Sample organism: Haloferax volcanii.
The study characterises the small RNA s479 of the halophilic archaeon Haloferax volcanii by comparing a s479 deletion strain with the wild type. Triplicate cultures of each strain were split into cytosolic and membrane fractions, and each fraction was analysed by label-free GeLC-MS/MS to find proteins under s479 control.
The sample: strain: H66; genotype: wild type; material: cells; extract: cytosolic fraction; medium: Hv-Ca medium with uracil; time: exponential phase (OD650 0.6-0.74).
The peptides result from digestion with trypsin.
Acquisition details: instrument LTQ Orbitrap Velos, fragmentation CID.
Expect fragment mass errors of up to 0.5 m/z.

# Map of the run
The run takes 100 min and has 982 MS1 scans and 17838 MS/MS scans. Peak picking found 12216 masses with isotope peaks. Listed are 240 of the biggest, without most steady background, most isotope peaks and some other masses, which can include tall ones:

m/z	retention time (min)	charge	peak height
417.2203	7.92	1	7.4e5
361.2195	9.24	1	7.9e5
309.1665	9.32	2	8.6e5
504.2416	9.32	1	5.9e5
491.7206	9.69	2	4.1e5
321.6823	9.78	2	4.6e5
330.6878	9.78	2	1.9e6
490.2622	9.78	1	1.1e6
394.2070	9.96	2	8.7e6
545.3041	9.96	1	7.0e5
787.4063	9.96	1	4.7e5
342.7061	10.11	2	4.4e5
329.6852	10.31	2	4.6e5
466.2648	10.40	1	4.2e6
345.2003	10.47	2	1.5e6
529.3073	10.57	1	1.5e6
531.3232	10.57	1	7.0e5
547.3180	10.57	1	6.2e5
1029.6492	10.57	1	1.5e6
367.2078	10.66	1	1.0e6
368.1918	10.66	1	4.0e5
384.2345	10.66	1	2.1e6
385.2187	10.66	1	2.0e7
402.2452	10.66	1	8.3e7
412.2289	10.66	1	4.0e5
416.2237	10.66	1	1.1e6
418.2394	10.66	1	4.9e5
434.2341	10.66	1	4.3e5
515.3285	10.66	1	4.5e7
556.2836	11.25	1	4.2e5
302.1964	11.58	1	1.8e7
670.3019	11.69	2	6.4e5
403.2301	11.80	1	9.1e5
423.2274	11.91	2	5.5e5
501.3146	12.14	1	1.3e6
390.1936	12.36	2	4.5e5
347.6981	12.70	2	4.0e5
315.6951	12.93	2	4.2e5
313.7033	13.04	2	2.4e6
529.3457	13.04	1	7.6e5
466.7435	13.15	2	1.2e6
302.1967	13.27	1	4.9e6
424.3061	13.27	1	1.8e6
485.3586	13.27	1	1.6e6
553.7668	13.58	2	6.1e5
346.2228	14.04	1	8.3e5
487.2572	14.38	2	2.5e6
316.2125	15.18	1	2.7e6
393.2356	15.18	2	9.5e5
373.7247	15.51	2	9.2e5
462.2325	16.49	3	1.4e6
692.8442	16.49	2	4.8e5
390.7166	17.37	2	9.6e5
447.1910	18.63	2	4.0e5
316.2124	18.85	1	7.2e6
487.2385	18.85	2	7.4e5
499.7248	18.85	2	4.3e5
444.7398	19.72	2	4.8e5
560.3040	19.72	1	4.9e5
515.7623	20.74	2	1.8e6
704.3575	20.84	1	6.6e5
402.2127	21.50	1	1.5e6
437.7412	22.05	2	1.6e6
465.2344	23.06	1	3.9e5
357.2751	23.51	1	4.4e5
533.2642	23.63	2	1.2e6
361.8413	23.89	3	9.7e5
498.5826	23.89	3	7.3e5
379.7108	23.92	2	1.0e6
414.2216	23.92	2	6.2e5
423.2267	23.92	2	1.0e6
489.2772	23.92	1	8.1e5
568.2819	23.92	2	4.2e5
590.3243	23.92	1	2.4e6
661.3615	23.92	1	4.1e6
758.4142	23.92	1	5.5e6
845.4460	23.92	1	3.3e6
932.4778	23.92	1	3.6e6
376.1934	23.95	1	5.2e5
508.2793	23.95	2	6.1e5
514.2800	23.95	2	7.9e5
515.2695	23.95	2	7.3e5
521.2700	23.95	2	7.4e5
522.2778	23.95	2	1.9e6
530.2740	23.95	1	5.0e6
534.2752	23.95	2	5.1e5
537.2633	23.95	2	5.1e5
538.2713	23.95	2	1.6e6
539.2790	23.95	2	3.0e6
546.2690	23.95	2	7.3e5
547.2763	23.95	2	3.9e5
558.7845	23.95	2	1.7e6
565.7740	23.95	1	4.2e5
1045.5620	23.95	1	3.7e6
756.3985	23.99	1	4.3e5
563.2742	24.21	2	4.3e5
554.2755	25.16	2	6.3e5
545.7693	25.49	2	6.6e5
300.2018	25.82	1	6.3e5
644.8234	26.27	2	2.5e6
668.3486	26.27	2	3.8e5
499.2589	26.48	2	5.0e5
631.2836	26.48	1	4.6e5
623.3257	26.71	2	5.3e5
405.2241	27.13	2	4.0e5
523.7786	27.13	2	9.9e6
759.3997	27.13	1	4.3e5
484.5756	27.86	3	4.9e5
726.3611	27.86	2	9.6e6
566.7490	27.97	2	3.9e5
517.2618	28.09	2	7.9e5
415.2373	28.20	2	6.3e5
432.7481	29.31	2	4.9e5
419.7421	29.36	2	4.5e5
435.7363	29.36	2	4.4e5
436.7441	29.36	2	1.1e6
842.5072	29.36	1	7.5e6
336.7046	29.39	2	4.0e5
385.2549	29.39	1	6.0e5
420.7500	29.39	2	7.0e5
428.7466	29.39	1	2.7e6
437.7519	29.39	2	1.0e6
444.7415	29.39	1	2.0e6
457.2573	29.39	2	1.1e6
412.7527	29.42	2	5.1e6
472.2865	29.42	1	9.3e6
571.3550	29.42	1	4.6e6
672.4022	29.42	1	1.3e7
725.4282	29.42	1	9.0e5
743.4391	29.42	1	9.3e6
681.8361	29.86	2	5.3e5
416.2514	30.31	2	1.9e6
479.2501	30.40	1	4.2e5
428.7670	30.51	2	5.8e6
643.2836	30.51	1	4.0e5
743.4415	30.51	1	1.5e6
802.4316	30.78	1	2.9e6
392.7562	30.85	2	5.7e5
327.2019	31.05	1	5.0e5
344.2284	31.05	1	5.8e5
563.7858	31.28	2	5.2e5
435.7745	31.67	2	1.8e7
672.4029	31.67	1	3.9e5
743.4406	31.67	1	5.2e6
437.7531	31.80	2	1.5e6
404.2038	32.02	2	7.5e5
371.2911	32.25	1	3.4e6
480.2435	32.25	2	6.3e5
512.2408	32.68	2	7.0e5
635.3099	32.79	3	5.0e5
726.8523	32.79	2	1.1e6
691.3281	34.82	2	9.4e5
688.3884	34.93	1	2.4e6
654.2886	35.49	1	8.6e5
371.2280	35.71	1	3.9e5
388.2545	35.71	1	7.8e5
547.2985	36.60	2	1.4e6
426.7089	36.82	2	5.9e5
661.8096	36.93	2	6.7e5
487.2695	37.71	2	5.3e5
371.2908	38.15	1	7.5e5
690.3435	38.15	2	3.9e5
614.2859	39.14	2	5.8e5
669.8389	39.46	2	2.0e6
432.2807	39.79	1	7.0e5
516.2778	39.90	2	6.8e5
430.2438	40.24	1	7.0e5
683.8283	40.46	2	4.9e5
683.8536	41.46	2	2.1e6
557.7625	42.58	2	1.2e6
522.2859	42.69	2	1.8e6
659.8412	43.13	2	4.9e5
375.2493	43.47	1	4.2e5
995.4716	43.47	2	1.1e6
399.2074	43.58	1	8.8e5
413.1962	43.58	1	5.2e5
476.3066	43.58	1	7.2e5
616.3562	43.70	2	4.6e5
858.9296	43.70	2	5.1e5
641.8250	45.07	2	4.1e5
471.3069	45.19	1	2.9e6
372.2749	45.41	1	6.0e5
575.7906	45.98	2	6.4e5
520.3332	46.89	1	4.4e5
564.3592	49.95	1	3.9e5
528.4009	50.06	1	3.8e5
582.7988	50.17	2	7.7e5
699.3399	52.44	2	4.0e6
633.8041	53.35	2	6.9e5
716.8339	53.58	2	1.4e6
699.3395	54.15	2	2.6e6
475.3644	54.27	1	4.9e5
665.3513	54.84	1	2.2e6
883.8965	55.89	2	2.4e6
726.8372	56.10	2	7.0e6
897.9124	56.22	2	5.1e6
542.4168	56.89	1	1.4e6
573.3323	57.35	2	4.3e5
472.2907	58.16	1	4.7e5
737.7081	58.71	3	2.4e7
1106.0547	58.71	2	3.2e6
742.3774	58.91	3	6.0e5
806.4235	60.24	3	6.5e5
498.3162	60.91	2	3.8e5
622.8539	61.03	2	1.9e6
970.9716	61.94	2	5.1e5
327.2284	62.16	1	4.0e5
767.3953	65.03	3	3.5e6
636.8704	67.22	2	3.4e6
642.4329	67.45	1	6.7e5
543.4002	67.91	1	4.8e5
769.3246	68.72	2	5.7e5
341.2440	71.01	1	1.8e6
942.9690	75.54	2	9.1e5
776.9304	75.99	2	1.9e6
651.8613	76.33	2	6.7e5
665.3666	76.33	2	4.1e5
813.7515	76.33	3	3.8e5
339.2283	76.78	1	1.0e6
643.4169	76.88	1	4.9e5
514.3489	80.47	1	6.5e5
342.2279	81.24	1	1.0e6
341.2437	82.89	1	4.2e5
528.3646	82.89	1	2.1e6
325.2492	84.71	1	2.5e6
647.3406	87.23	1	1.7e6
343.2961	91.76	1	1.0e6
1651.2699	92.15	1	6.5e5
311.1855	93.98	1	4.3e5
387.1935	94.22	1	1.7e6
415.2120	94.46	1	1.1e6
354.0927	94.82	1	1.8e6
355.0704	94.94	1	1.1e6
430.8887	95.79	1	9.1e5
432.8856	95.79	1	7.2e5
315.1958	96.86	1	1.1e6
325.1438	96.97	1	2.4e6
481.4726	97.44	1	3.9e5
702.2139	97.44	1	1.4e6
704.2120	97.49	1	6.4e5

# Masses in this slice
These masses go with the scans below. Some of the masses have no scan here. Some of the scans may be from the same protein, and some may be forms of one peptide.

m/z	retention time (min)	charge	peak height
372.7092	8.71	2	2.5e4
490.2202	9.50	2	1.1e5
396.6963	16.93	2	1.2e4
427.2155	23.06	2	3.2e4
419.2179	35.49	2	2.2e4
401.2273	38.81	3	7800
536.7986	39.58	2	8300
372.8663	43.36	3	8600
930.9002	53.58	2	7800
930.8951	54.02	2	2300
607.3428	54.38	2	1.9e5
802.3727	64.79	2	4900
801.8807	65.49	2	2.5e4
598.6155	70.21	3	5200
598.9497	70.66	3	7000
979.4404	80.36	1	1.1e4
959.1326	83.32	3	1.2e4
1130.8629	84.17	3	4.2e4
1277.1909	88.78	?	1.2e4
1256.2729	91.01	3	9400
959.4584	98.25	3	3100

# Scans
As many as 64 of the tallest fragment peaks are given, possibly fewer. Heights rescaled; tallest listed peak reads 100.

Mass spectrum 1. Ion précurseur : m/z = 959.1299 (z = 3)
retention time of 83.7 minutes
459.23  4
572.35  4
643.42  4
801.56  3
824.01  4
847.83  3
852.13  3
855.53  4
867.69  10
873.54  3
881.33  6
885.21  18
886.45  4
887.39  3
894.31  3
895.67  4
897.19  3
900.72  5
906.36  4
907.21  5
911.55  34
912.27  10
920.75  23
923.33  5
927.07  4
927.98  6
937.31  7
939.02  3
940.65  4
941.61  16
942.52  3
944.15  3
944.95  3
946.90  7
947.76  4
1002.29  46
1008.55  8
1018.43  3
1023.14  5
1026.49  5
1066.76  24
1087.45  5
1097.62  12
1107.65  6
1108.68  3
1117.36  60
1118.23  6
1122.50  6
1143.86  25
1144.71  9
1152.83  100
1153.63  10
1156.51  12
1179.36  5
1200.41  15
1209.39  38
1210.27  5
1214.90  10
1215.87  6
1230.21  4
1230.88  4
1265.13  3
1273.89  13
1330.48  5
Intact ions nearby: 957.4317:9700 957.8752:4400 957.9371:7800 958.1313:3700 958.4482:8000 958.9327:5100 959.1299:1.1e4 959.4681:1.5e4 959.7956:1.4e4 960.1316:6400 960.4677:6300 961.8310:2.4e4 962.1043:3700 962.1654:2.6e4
Peak assignments: 1097.62 (y8+), 885.21 (y14++), 920.75 (y15++ +A), 1002.29 (y16++ +Y), 1066.76 (y17++ +E), 1117.36 (y18++ +T), 1152.83 (y19++ +A), 1209.39 (y20++ +I), 1273.89 (y21++ +E), 459.23 (b4+), 572.35 (b5+ +I), 643.42 (b6+ +A), 873.54 (b8+ +TE), 1107.65 (b10+ +YA), 911.55 (y15-H2O++), 1018.43 (b9-H2O+), 1008.55 (a9+), 1200.41 (y20-H2O++ or y20-NH3++), 1108.68 (b10+ isotope)
Proposed sequence: TDLEIATEYANLADEELREEFFTR
Assignment confidence: 90%

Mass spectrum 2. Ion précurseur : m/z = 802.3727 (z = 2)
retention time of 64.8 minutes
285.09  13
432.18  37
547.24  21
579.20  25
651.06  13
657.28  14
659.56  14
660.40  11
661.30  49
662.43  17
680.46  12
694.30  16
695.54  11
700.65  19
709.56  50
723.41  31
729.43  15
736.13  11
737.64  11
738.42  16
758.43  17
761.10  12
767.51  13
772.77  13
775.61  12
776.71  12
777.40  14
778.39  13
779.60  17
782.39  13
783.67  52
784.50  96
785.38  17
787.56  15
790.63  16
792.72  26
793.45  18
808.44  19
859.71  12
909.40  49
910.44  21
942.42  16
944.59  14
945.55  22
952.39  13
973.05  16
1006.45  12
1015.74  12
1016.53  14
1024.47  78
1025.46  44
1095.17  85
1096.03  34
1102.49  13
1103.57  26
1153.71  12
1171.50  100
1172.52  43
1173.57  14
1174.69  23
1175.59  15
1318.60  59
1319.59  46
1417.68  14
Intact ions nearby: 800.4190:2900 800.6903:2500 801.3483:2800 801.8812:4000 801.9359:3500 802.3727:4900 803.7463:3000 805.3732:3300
Peak assignments: 547.24 (y5+), 661.30 (y6+ +N), 808.44 (y7+ +F), 909.40 (y8+ +T), 1024.47 (y9+ +D), 1171.50 (y10+ +F), 1318.60 (y11+ +F), 1417.68 (y12+ +V), 709.56 (y12++), 285.09 (b3+ +GQV), 579.20 (b5+ +FF), 694.30 (b6+ +D), 942.42 (b8+ +TF), 1006.45 (y9-H2O+), 777.40 (b7-H2O+), 432.18 (y4+ or b4+), 792.72 (p-H2O++), 662.43 (y6+ isotope), 910.44 (y8+ isotope), 1025.46 (y9+ isotope), 1172.52 (y10+ isotope), 1319.59 (y11+ isotope)
Proposed sequence: GQVFFDTFNDGSLR with an M+1 precursor
Assignment confidence: 65%
Could also be: GQ[Deamidated]VFFDTFNDGSLR (15%); something unlisted (20%)

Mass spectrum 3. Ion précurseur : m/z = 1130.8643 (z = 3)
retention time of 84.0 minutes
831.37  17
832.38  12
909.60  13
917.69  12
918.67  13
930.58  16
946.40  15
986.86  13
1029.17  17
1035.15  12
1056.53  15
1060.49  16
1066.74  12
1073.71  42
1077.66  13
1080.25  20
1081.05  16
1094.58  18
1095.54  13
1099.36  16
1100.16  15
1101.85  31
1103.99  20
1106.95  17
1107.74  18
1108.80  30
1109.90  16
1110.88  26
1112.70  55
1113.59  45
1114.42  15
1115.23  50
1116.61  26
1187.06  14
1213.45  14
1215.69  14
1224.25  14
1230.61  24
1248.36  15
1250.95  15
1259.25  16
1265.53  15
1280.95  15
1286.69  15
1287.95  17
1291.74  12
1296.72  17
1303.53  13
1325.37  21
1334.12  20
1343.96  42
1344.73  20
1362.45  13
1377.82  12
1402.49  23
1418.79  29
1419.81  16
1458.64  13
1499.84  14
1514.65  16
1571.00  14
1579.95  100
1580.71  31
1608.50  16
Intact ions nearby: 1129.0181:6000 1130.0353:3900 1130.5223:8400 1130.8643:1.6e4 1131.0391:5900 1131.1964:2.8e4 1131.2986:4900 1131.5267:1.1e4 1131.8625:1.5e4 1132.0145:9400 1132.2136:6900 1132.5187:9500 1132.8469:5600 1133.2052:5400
Peak assignments: 831.37 (y7+), 930.58 (y8+ +V), 1303.53 (y11+ +DEE), 1418.79 (y12+ +D), 1287.95 (y23++), 1060.49 (b10+), 1458.64 (b14+), 986.86 (b19++), 1101.85 (b21++ +DD), 1402.49 (b26++), 1579.95 (b29++ +ELL), 1608.50 (b30++ +G), 1286.69 (y11-NH3+), 1230.61 (b12+ or b23++), 1343.96 (b13+ or y24++), 1419.81 (y12+ isotope)
Proposed sequence: EASQEGTLEDGILDTLDALDDEEVDEELLGR with an M+1 precursor
Assignment confidence: 80%
Could also be: something unlisted (20%)

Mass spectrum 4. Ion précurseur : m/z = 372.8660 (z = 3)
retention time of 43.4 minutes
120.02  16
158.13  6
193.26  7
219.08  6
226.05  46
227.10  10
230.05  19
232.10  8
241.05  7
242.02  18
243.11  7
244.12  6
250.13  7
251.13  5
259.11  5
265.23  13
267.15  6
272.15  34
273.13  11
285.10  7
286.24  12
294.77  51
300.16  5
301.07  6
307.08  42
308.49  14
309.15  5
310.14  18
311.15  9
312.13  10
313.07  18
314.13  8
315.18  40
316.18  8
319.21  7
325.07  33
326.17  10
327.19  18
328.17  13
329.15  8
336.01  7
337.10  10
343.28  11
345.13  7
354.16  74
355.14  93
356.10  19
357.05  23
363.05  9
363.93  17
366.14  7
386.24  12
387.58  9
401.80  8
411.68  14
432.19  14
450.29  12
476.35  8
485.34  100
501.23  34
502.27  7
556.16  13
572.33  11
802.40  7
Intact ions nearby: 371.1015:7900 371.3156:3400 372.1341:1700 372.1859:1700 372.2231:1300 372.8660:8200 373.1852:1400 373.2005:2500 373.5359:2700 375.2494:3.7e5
Peak assignments: 315.18 (y3+ +PAK), 158.13 (y3++), 386.24 (y4+ +A), 501.23 (y5+ +D), 572.33 (y6+ +A), 343.28 (y7++ +L), 411.68 (y8++ +H), 485.34 (y9++ +F), 432.19 (b3+ +FFH), 366.14 (b6++ +LAD), 802.40 (b7+ +A), 401.80 (b7++), 450.29 (b8++ +P), 267.15 (a2+), 120.02 (immonium F), 502.27 (y5+ isotope)
Proposed sequence: FFHLADAPAK
Assignment confidence: 99%

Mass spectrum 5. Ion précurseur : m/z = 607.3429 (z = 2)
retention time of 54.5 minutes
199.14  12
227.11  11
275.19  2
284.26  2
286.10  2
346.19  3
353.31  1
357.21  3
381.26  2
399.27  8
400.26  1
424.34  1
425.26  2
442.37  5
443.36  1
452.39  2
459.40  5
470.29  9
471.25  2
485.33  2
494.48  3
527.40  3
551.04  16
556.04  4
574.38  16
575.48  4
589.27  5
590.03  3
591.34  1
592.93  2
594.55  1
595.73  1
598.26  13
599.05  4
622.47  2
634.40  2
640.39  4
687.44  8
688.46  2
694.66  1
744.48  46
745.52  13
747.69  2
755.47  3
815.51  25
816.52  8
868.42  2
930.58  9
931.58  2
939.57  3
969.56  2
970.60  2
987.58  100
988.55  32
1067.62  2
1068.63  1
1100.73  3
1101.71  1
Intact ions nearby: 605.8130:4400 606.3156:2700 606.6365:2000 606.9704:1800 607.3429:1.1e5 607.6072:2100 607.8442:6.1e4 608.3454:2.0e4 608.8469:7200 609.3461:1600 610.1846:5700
Peak assignments: 275.19 (y3+ +GAK), 346.19 (y4+ +A), 459.40 (y5+ +L), 574.38 (y6+ +D), 687.44 (y7+ +L), 744.48 (y8+ +G), 815.51 (y9+ +A), 930.58 (y10+ +D), 987.58 (y11+ +G), 494.48 (y11++), 1100.73 (y12+ +L), 551.04 (y12++), 227.11 (b2+ +LL), 399.27 (b4+ +GD), 470.29 (b5+ +A), 527.40 (b6+ +G), 640.39 (b7+ +L), 755.47 (b8+ +D), 939.57 (b10+ +LA), 1067.62 (b12+ +GA), 969.56 (y11-H2O+), 452.39 (b5-H2O+), 199.14 (a2+), 598.26 (p-H2O++), 400.26 (b4+ isotope), 471.25 (b5+ isotope), 575.48 (y6+ isotope), 688.46 (y7+ isotope), 745.52 (y8+ isotope), 816.52 (y9+ isotope), 931.58 (y10+ isotope), 988.55 (y11+ isotope), 1068.63 (b12+ isotope), 1101.71 (y12+ isotope)
Proposed sequence: LLGDAGLDLAGAK
Assignment confidence: 99%

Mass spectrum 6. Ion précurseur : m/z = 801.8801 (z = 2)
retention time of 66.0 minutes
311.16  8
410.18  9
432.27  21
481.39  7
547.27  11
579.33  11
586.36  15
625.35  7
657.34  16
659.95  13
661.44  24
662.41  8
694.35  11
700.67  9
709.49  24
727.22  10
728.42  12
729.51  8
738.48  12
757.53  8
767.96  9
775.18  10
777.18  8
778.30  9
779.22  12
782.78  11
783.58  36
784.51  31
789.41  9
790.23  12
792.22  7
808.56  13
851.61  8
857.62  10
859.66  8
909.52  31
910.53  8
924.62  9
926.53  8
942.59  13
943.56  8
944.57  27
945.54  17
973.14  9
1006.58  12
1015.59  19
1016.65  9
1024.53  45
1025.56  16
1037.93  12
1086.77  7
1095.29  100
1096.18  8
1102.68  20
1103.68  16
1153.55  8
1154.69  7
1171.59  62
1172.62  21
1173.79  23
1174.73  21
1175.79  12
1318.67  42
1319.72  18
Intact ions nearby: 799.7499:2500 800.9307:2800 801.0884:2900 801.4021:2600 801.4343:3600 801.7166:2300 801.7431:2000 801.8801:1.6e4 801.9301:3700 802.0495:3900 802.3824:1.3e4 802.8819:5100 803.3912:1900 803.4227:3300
Peak assignments: 547.27 (y5+), 661.44 (y6+ +N), 808.56 (y7+ +F), 909.52 (y8+ +T), 1024.53 (y9+ +D), 1171.59 (y10+ +F), 586.36 (y10++), 1318.67 (y11+ +F), 659.95 (y11++), 709.49 (y12++ +V), 579.33 (b5+), 694.35 (b6+ +D), 942.59 (b8+ +TF), 432.27 (y4+ or b4+), 1153.55 (b10-H2O+ or y10-H2O+), 662.41 (y6+ isotope), 910.53 (y8+ isotope), 943.56 (b8+ isotope), 1025.56 (y9+ isotope), 1172.62 (y10+ isotope), 1319.72 (y11+ isotope)
Proposed sequence: GQVFFDTFNDGSLR
Assignment confidence: 99%

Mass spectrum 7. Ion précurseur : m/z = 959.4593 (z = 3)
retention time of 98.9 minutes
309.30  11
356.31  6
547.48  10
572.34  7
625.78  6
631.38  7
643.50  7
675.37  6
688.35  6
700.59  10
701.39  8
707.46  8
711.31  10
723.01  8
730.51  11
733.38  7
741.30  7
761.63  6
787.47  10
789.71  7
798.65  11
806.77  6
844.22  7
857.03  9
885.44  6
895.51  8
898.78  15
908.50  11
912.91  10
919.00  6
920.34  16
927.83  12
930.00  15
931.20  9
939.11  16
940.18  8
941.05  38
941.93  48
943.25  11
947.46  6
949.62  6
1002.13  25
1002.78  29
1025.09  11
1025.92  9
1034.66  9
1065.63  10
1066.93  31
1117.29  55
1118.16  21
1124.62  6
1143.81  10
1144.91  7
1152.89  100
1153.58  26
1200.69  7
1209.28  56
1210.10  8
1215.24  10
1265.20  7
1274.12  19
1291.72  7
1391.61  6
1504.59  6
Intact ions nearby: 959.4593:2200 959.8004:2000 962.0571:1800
Peak assignments: 920.34 (y15++), 1002.13 (y16++ +Y), 1066.93 (y17++ +E), 1117.29 (y18++ +T), 1152.89 (y19++ +A), 1209.28 (y20++ +I), 572.34 (b5+), 643.50 (b6+ +A), 1153.58 (b20++), 1291.72 (b22-H2O++)
Proposed sequence: TDLEIATEYANLADEELREEFFTR with an M+1 precursor
Assignment confidence: 25%
Could also be: TDLEIATEYAN[Deamidated]LADEELREEFFTR (10%); something unlisted (65%)

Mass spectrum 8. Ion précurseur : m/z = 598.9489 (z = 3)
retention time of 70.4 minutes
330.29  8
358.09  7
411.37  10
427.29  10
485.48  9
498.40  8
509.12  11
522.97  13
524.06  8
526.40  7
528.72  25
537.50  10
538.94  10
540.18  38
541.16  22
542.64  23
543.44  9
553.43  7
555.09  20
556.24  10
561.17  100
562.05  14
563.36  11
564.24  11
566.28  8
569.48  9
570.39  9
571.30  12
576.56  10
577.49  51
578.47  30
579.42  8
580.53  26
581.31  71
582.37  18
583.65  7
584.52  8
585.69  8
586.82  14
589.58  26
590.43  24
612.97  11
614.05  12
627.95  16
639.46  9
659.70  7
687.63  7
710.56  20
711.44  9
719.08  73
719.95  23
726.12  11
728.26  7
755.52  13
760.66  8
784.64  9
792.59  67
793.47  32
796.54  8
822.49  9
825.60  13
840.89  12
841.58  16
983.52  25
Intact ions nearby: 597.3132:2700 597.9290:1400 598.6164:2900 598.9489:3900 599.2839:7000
Peak assignments: 540.18 (y4+), 639.46 (y5+ +V), 710.56 (y6+ +A), 825.60 (y7+ +D), 612.97 (y10++ +DHF), 719.08 (y12++ +PD), 792.59 (y13++ +F), 561.17 (y14+++ +P), 570.39 (b5+), 822.49 (b7+ +DH), 485.48 (b8++ +F), 627.95 (b11++ +DAV), 553.43 (b5-NH3+), 728.26 (b13-H2O++), 330.29 (a3+), 711.44 (y6+ isotope)
Proposed sequence: LPFPDDHFDAVFAM[Oxidation]R with an M+1 precursor
Assignment confidence: 99%

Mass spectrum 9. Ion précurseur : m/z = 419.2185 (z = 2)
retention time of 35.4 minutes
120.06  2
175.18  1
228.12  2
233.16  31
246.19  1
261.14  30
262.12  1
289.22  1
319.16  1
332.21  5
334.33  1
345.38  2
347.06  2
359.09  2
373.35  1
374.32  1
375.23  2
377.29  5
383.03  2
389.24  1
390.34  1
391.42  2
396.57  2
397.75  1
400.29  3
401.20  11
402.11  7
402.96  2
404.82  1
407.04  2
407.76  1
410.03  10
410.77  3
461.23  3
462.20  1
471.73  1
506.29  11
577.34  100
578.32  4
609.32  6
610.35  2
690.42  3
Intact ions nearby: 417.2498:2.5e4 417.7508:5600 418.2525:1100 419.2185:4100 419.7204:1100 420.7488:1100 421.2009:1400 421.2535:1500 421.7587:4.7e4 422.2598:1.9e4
Peak assignments: 377.29 (y3+ +MAR), 506.29 (y4+ +E), 577.34 (y5+ +A), 690.42 (y6+ +L), 261.14 (b2+ +FL), 332.21 (b3+ +A), 461.23 (b4+ +E), 228.12 (y2-H2O+), 233.16 (a2+), 410.03 (p-H2O++), 462.20 (b4+ isotope), 578.32 (y5+ isotope)
Proposed sequence: FLAEMAR
Assignment confidence: 99%

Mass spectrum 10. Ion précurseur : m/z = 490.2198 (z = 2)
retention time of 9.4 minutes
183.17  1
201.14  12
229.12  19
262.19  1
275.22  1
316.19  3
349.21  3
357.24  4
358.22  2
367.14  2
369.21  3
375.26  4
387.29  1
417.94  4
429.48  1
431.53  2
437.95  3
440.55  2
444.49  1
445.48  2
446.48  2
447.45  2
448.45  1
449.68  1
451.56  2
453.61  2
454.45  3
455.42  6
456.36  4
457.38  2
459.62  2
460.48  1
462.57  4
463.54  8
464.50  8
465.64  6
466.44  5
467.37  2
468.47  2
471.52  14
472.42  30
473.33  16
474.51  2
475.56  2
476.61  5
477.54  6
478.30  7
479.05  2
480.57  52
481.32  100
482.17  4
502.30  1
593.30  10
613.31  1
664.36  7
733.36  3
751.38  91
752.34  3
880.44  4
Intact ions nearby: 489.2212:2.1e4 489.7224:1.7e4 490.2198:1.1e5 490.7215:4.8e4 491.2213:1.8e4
Peak assignments: 262.19 (y2+ +SR), 349.21 (y3+ +S), 478.30 (y4+ +E), 593.30 (y5+ +D), 664.36 (y6+ +A), 751.38 (y7+ +S), 880.44 (y8+ +E), 229.12 (b2+ +VE), 316.19 (b3+ +S), 502.30 (b5+ +AD), 733.36 (y7-H2O+), 369.21 (b4-H2O+), 201.14 (a2+), 481.32 (p-H2O++), 752.34 (y7+ isotope)
Proposed sequence: VESADESSR
Assignment confidence: 99%

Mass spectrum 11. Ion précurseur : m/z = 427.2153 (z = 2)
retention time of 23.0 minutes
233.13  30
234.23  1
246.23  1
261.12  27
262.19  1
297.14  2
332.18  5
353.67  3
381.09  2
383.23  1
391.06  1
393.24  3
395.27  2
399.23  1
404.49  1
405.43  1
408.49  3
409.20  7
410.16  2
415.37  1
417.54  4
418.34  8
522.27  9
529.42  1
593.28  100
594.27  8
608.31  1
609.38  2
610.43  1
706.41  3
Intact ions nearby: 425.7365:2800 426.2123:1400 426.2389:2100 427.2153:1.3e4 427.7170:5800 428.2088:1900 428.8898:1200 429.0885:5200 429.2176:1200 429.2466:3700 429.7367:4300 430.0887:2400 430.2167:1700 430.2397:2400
Against scan 9, the neutral mass is about 15.99 Da heavier. Recurring here: scan 9's b2+ and b3+. Moved by the same mass: that scan's y3+ to 393.24, y4+ to 522.27, y5+ to 593.28, y6+ to 706.41.
Peak assignments: 246.23 (y2+ +AR), 393.24 (y3+ +M[Oxidation]), 522.27 (y4+ +E), 593.28 (y5+ +A), 706.41 (y6+ +L), 353.67 (y6++), 261.12 (b2+ +FL), 332.18 (b3+ +A), 608.31 (b5+ +EM[Oxidation]), 233.13 (a2+), 418.34 (p-H2O++), 594.27 (y5+ isotope)
Proposed sequence: FLAEM[Oxidation]AR
Assignment confidence: 99%

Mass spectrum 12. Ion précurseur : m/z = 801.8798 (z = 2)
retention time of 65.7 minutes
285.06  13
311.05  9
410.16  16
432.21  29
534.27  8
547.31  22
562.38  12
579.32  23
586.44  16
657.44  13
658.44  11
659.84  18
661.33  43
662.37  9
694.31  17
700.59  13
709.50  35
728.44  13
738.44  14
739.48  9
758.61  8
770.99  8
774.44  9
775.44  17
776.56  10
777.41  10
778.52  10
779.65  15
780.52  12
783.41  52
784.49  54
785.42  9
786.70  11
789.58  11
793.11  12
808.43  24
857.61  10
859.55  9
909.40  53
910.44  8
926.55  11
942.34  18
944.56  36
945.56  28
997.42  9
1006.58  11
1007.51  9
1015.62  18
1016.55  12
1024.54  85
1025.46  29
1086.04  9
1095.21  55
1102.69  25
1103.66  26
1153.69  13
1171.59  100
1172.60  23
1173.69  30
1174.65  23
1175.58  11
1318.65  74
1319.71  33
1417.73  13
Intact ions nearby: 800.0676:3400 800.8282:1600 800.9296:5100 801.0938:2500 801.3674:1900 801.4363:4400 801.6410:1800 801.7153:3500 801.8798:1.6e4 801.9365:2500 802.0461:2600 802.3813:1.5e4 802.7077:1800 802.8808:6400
Same precursor as scan 6 and at about the same time. Recurring here: that scan's y7+, y8+, y9+, y10+, y10++, y11+, y11++ and y12++.
Peak assignments: 547.31 (y5+), 661.33 (y6+ +N), 808.43 (y7+ +F), 909.40 (y8+ +T), 1024.54 (y9+ +D), 1171.59 (y10+ +F), 586.44 (y10++), 1318.65 (y11+ +F), 659.84 (y11++), 1417.73 (y12+ +V), 709.50 (y12++), 285.06 (b3+ +GQV), 579.32 (b5+ +FF), 694.31 (b6+ +D), 942.34 (b8+ +TF), 562.38 (b5-NH3+), 432.21 (b4+ or y4+), 793.11 (p-H2O++), 662.37 (y6+ isotope), 910.44 (y8+ isotope), 1025.46 (y9+ isotope), 1172.60 (y10+ isotope), 1319.71 (y11+ isotope)
Proposed sequence: GQVFFDTFNDGSLR
Assignment confidence: 99%

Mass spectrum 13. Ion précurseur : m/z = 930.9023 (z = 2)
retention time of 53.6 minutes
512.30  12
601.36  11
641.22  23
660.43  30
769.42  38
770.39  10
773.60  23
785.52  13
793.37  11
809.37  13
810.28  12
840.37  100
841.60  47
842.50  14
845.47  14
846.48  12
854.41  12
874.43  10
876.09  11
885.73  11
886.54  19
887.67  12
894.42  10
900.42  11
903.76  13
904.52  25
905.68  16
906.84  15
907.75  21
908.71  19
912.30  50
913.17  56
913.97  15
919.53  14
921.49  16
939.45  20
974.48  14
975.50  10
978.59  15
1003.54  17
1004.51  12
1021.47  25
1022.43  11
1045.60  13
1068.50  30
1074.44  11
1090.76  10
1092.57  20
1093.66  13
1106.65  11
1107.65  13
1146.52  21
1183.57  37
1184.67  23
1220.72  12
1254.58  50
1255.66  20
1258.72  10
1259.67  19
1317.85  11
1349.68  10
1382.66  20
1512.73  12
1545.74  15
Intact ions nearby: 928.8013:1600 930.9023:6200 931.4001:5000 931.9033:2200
Peak assignments: 512.30 (y4+), 641.22 (y5+ +E), 769.42 (y6+ +Q), 840.37 (y7+ +A), 939.45 (y8+ +V), 1068.50 (y9+ +E), 1183.57 (y10+ +D), 1254.58 (y11+ +A), 1382.66 (y12+ +Q), 1545.74 (y13+ +Y), 773.60 (y13++), 793.37 (b6+), 1021.47 (b8+ +EV), 1092.57 (b9+ +A), 1349.68 (b11+ +QE), 1512.73 (b12+ +Y), 921.49 (y8-H2O+), 660.43 (b5-H2O+), 1003.54 (b8-H2O+), 1074.44 (b9-H2O+), 894.42 (a7+), 770.39 (y6+ isotope), 1004.51 (b8-H2O+ isotope), 1022.43 (b8+ isotope), 1093.66 (b9+ isotope), 1184.67 (y10+ isotope), 1255.66 (y11+ isotope)
Proposed sequence: EWYQADEVAQEYDSK
Assignment confidence: 99%

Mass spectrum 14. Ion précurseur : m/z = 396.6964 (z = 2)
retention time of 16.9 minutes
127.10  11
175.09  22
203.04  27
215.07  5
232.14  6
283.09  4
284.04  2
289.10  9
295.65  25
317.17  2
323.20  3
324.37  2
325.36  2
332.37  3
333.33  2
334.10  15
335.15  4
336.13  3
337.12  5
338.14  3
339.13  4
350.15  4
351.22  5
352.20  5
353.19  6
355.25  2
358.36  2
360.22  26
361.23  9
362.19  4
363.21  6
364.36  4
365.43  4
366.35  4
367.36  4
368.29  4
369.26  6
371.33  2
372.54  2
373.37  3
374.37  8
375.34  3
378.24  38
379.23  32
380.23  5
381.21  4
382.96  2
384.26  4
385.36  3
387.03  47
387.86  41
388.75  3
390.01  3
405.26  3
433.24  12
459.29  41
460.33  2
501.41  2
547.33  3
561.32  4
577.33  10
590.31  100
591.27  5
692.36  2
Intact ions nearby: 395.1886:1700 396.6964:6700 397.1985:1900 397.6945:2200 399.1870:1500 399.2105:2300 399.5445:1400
Peak assignments: 232.14 (y2+ +GR), 360.22 (y3+ +Q), 459.29 (y4+ +V), 590.31 (y5+ +M), 295.65 (y5++), 203.04 (b2+ +AM), 334.10 (b3+ +M), 433.24 (b4+ +V), 561.32 (b5+ +Q), 215.07 (y2-NH3+), 175.09 (y1+ or a2+), 361.23 (y3+ isotope), 460.33 (y4+ isotope), 591.27 (y5+ isotope)
Proposed sequence: AMMVQGR
Assignment confidence: 99%

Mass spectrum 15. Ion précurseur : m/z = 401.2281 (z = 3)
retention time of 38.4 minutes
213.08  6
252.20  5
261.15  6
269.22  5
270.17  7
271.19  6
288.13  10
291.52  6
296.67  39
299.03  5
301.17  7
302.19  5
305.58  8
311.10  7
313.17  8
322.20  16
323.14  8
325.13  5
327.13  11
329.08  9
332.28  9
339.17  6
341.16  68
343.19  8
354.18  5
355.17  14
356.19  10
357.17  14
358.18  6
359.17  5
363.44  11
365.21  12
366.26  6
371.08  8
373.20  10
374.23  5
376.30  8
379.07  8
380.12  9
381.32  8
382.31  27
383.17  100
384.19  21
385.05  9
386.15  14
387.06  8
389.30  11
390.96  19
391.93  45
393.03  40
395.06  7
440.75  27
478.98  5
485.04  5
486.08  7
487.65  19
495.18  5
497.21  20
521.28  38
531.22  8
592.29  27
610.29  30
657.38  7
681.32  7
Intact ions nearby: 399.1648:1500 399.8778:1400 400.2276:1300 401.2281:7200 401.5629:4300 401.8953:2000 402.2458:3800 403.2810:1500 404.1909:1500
Peak assignments: 322.20 (y2+ +FR), 521.28 (y4+ +QA), 592.29 (y5+ +A), 296.67 (y5++), 487.65 (y9++), 325.13 (b3+ +KVP), 497.21 (b5+ +N[Deamidated]G), 610.29 (b6+ +I), 305.58 (b6++), 681.32 (b7+ +A), 341.16 (b7++), 440.75 (b9++ +QA), 332.28 (b7-H2O++)
Proposed sequence: KVPN[Deamidated]GIAQAFR
Assignment confidence: 80%
Could also be: something unlisted (20%)

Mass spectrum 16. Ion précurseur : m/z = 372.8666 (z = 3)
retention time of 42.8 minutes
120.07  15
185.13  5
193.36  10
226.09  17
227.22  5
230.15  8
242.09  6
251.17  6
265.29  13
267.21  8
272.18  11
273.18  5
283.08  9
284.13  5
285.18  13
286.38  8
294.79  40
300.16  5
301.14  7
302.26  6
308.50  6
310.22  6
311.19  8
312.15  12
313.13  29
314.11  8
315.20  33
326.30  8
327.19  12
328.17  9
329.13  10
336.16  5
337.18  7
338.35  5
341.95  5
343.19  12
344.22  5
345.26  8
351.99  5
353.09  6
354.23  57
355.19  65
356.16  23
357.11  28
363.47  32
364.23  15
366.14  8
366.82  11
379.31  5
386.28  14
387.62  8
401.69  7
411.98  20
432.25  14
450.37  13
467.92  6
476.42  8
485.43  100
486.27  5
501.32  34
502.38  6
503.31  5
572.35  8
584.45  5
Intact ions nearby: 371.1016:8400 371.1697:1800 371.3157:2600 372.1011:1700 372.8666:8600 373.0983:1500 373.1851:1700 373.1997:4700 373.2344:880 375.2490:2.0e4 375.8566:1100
Same precursor as scan 4. Recurring here: scan 4's b8++, y3+, y4+, y5+, y6+, y7++, y8++ and y9++.
Peak assignments: 315.20 (y3+ +PAK), 386.28 (y4+ +A), 501.32 (y5+ +D), 251.17 (y5++), 572.35 (y6+ +A), 343.19 (y7++ +L), 411.98 (y8++ +H), 485.43 (y9++ +F), 432.25 (b3+ +FFH), 366.14 (b6++ +LAD), 401.69 (b7++ +A), 450.37 (b8++ +P), 267.21 (a2+), 120.07 (immonium F), 502.38 (y5+ isotope)
Proposed sequence: FFHLADAPAK
Assignment confidence: 99%

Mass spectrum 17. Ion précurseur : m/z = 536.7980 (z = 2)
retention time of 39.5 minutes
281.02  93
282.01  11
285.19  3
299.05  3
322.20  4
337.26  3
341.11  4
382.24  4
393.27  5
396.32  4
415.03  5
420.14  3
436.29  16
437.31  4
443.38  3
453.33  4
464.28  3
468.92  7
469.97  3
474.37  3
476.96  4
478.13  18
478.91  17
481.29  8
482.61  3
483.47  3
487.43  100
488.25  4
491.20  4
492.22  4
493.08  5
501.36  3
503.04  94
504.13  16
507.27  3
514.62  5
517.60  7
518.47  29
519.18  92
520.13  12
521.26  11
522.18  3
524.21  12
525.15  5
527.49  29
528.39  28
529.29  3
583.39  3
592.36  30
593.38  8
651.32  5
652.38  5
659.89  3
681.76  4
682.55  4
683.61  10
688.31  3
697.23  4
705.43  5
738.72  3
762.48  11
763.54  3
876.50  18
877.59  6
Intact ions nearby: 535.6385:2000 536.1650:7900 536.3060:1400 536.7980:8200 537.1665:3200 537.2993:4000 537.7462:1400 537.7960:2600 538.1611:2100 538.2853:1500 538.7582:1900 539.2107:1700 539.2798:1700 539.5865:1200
Peak assignments: 322.20 (y2+ +FR), 393.27 (y3+ +A), 592.36 (y5+ +AQ), 705.43 (y6+ +I), 762.48 (y7+ +G), 876.50 (y8+ +N), 487.43 (y9++ +P), 481.29 (b5+), 464.28 (b5-NH3+), 453.33 (a5+), 652.38 (a7+), 593.38 (y5+ isotope), 763.54 (y7+ isotope), 877.59 (y8+ isotope)
Proposed sequence: VPNGIAQAFR
Assignment confidence: 99%

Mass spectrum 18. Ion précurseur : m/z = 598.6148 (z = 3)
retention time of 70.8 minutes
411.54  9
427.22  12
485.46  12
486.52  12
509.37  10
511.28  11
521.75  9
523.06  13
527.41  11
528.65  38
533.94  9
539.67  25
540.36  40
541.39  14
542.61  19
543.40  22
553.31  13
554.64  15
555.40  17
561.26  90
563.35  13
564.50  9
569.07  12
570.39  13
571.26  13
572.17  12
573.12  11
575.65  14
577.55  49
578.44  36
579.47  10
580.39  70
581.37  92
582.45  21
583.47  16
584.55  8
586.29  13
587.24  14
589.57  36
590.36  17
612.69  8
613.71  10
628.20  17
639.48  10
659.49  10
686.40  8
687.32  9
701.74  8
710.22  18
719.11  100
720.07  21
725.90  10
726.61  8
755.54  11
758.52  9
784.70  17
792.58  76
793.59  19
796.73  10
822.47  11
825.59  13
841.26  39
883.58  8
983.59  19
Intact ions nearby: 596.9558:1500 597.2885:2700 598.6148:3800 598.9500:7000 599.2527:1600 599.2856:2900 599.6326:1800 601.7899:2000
Peak assignments: 540.36 (y4+), 639.48 (y5+ +V), 710.22 (y6+ +A), 555.40 (y9++ +HFD), 612.69 (y10++ +D), 719.11 (y12++ +PD), 792.58 (y13++ +F), 528.65 (y13+++), 841.26 (y14++ +P), 561.26 (y14+++), 570.39 (b5+), 822.47 (b7+ +DH), 485.46 (b8++ +F), 701.74 (b12++), 541.39 (y4+ isotope)
Proposed sequence: LPFPDDHFDAVFAM[Oxidation]R
Assignment confidence: 99%

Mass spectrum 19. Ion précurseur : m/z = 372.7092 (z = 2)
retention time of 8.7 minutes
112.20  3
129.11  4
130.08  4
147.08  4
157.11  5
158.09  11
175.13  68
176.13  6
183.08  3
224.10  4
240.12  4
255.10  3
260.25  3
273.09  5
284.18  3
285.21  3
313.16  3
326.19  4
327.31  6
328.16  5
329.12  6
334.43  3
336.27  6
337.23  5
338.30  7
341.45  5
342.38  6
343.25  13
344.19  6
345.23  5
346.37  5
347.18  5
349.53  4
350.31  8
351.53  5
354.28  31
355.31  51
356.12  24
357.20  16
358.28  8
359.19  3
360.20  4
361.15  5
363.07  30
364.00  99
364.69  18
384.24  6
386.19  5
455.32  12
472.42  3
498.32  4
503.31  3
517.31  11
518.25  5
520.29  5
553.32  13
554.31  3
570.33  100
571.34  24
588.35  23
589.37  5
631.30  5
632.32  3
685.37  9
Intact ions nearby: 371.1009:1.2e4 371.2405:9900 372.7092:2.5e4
Peak assignments: 175.13 (y1+ +R), 361.15 (y3+ +AD), 517.31 (y5+ +GV), 588.35 (y6+ +A), 285.21 (b3+ +RAG), 384.24 (b4+ +V), 455.32 (b5+ +A), 570.33 (b6+ +D), 157.11 (y1-H2O+), 158.09 (y1-NH3+), 343.25 (y3-H2O+), 553.32 (b6-NH3+), 129.11 (a1+), 364.00 (p-H2O++), 364.69 (p-NH3++), 518.25 (y5+ isotope), 554.31 (b6-NH3+ isotope), 589.37 (y6+ isotope)
Proposed sequence: RAGVADR
Assignment confidence: 99%

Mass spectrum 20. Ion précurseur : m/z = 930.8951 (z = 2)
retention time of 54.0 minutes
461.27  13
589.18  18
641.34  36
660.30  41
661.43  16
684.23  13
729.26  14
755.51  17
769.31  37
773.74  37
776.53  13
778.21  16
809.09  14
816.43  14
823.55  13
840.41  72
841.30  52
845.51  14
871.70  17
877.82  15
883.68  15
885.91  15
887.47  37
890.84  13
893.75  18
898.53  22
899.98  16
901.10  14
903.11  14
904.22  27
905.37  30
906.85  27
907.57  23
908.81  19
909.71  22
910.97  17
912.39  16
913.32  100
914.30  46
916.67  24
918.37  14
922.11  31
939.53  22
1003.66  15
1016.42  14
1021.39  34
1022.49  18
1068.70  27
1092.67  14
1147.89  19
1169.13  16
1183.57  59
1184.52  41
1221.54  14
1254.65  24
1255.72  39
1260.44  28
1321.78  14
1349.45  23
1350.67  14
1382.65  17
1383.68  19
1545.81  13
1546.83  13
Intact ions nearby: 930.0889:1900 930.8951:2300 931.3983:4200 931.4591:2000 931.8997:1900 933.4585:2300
Same precursor as scan 13 and at about the same time. Shared peaks include scan 13's y7+, y8+, y9+, y10+, y11+, y12+, y13+ and y13++.
Peak assignments: 641.34 (y5+), 769.31 (y6+ +Q), 840.41 (y7+ +A), 939.53 (y8+ +V), 1068.70 (y9+ +E), 1183.57 (y10+ +D), 1254.65 (y11+ +A), 1382.65 (y12+ +Q), 1545.81 (y13+ +Y), 773.74 (y13++), 1021.39 (b8+), 1092.67 (b9+ +A), 1349.45 (b11+ +QE), 461.27 (b3-H2O+), 589.18 (b4-H2O+), 660.30 (b5-H2O+), 776.53 (b6-NH3+), 905.37 (b7-NH3+), 922.11 (p-H2O++), 1022.49 (b8+ isotope), 1184.52 (y10+ isotope), 1546.83 (y13+ isotope)
Proposed sequence: EWYQADEVAQEYDSK
Assignment confidence: 99%

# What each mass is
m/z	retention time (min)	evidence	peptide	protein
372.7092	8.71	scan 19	RAGVADR	Class I SAM-dependent methyltransferase (A0A8T5D0E9)
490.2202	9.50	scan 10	VESADESSR	Class I SAM-dependent methyltransferase (A0A8T5D0E9)
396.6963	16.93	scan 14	AMMVQGR	Class I SAM-dependent methyltransferase (A0A8T5D0E9)
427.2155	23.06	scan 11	FLAEM[Oxidation]AR	Class I SAM-dependent methyltransferase (A0A8T5D0E9)
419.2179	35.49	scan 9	FLAEMAR	Class I SAM-dependent methyltransferase (A0A8T5D0E9)
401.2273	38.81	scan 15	KVPN[Deamidated]GIAQAFR (uncertain)	Class I SAM-dependent methyltransferase (A0A8T5D0E9), if the peptide is right
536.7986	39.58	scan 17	VPNGIAQAFR	Class I SAM-dependent methyltransferase (A0A8T5D0E9)
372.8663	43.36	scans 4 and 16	FFHLADAPAK	Class I SAM-dependent methyltransferase (A0A8T5D0E9)
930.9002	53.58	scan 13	EWYQADEVAQEYDSK	Class I SAM-dependent methyltransferase (A0A8T5D0E9)
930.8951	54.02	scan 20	EWYQADEVAQEYDSK	Class I SAM-dependent methyltransferase (A0A8T5D0E9)
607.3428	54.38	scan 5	LLGDAGLDLAGAK	Class I SAM-dependent methyltransferase (A0A8T5D0E9)
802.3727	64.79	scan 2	GQVFFDTFNDGSLR with an M+1 precursor (modification uncertain)	Class I SAM-dependent methyltransferase (A0A8T5D0E9)
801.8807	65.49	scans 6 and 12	GQVFFDTFNDGSLR	Class I SAM-dependent methyltransferase (A0A8T5D0E9)
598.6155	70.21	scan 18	LPFPDDHFDAVFAM[Oxidation]R	Class I SAM-dependent methyltransferase (A0A8T5D0E9)
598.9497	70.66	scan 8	LPFPDDHFDAVFAM[Oxidation]R with an M+1 precursor	Class I SAM-dependent methyltransferase (A0A8T5D0E9)
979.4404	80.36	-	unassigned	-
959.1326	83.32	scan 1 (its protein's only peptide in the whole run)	TDLEIATEYANLADEELREEFFTR	ppc (rests on one peptide)
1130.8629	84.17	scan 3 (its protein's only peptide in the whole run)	EASQEGTLEDGILDTLDALDDEEVDEELLGR with an M+1 precursor (uncertain)	ppc, if the peptide is right (rests on one peptide)
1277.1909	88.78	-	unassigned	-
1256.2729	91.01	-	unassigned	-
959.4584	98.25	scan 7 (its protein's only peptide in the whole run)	TDLEIATEYANLADEELREEFFTR with an M+1 precursor (only a guess)	ppc, if the peptide is right (rests on one peptide)

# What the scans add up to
- Scans 2, 4, 5, 6, 8, 9, 10, 11, 12, 13, 14, 16, 17, 18, 19 and 20: 10 peptides of Class I SAM-dependent methyltransferase (JK351_13645, A0A8T5D0E9). These scans cover residues 8-22, 80-86, 91-97, 108-139, 143-156, 178-190, 203-212 and 237-245 of its 254 residues. Scan 15 may belong here too.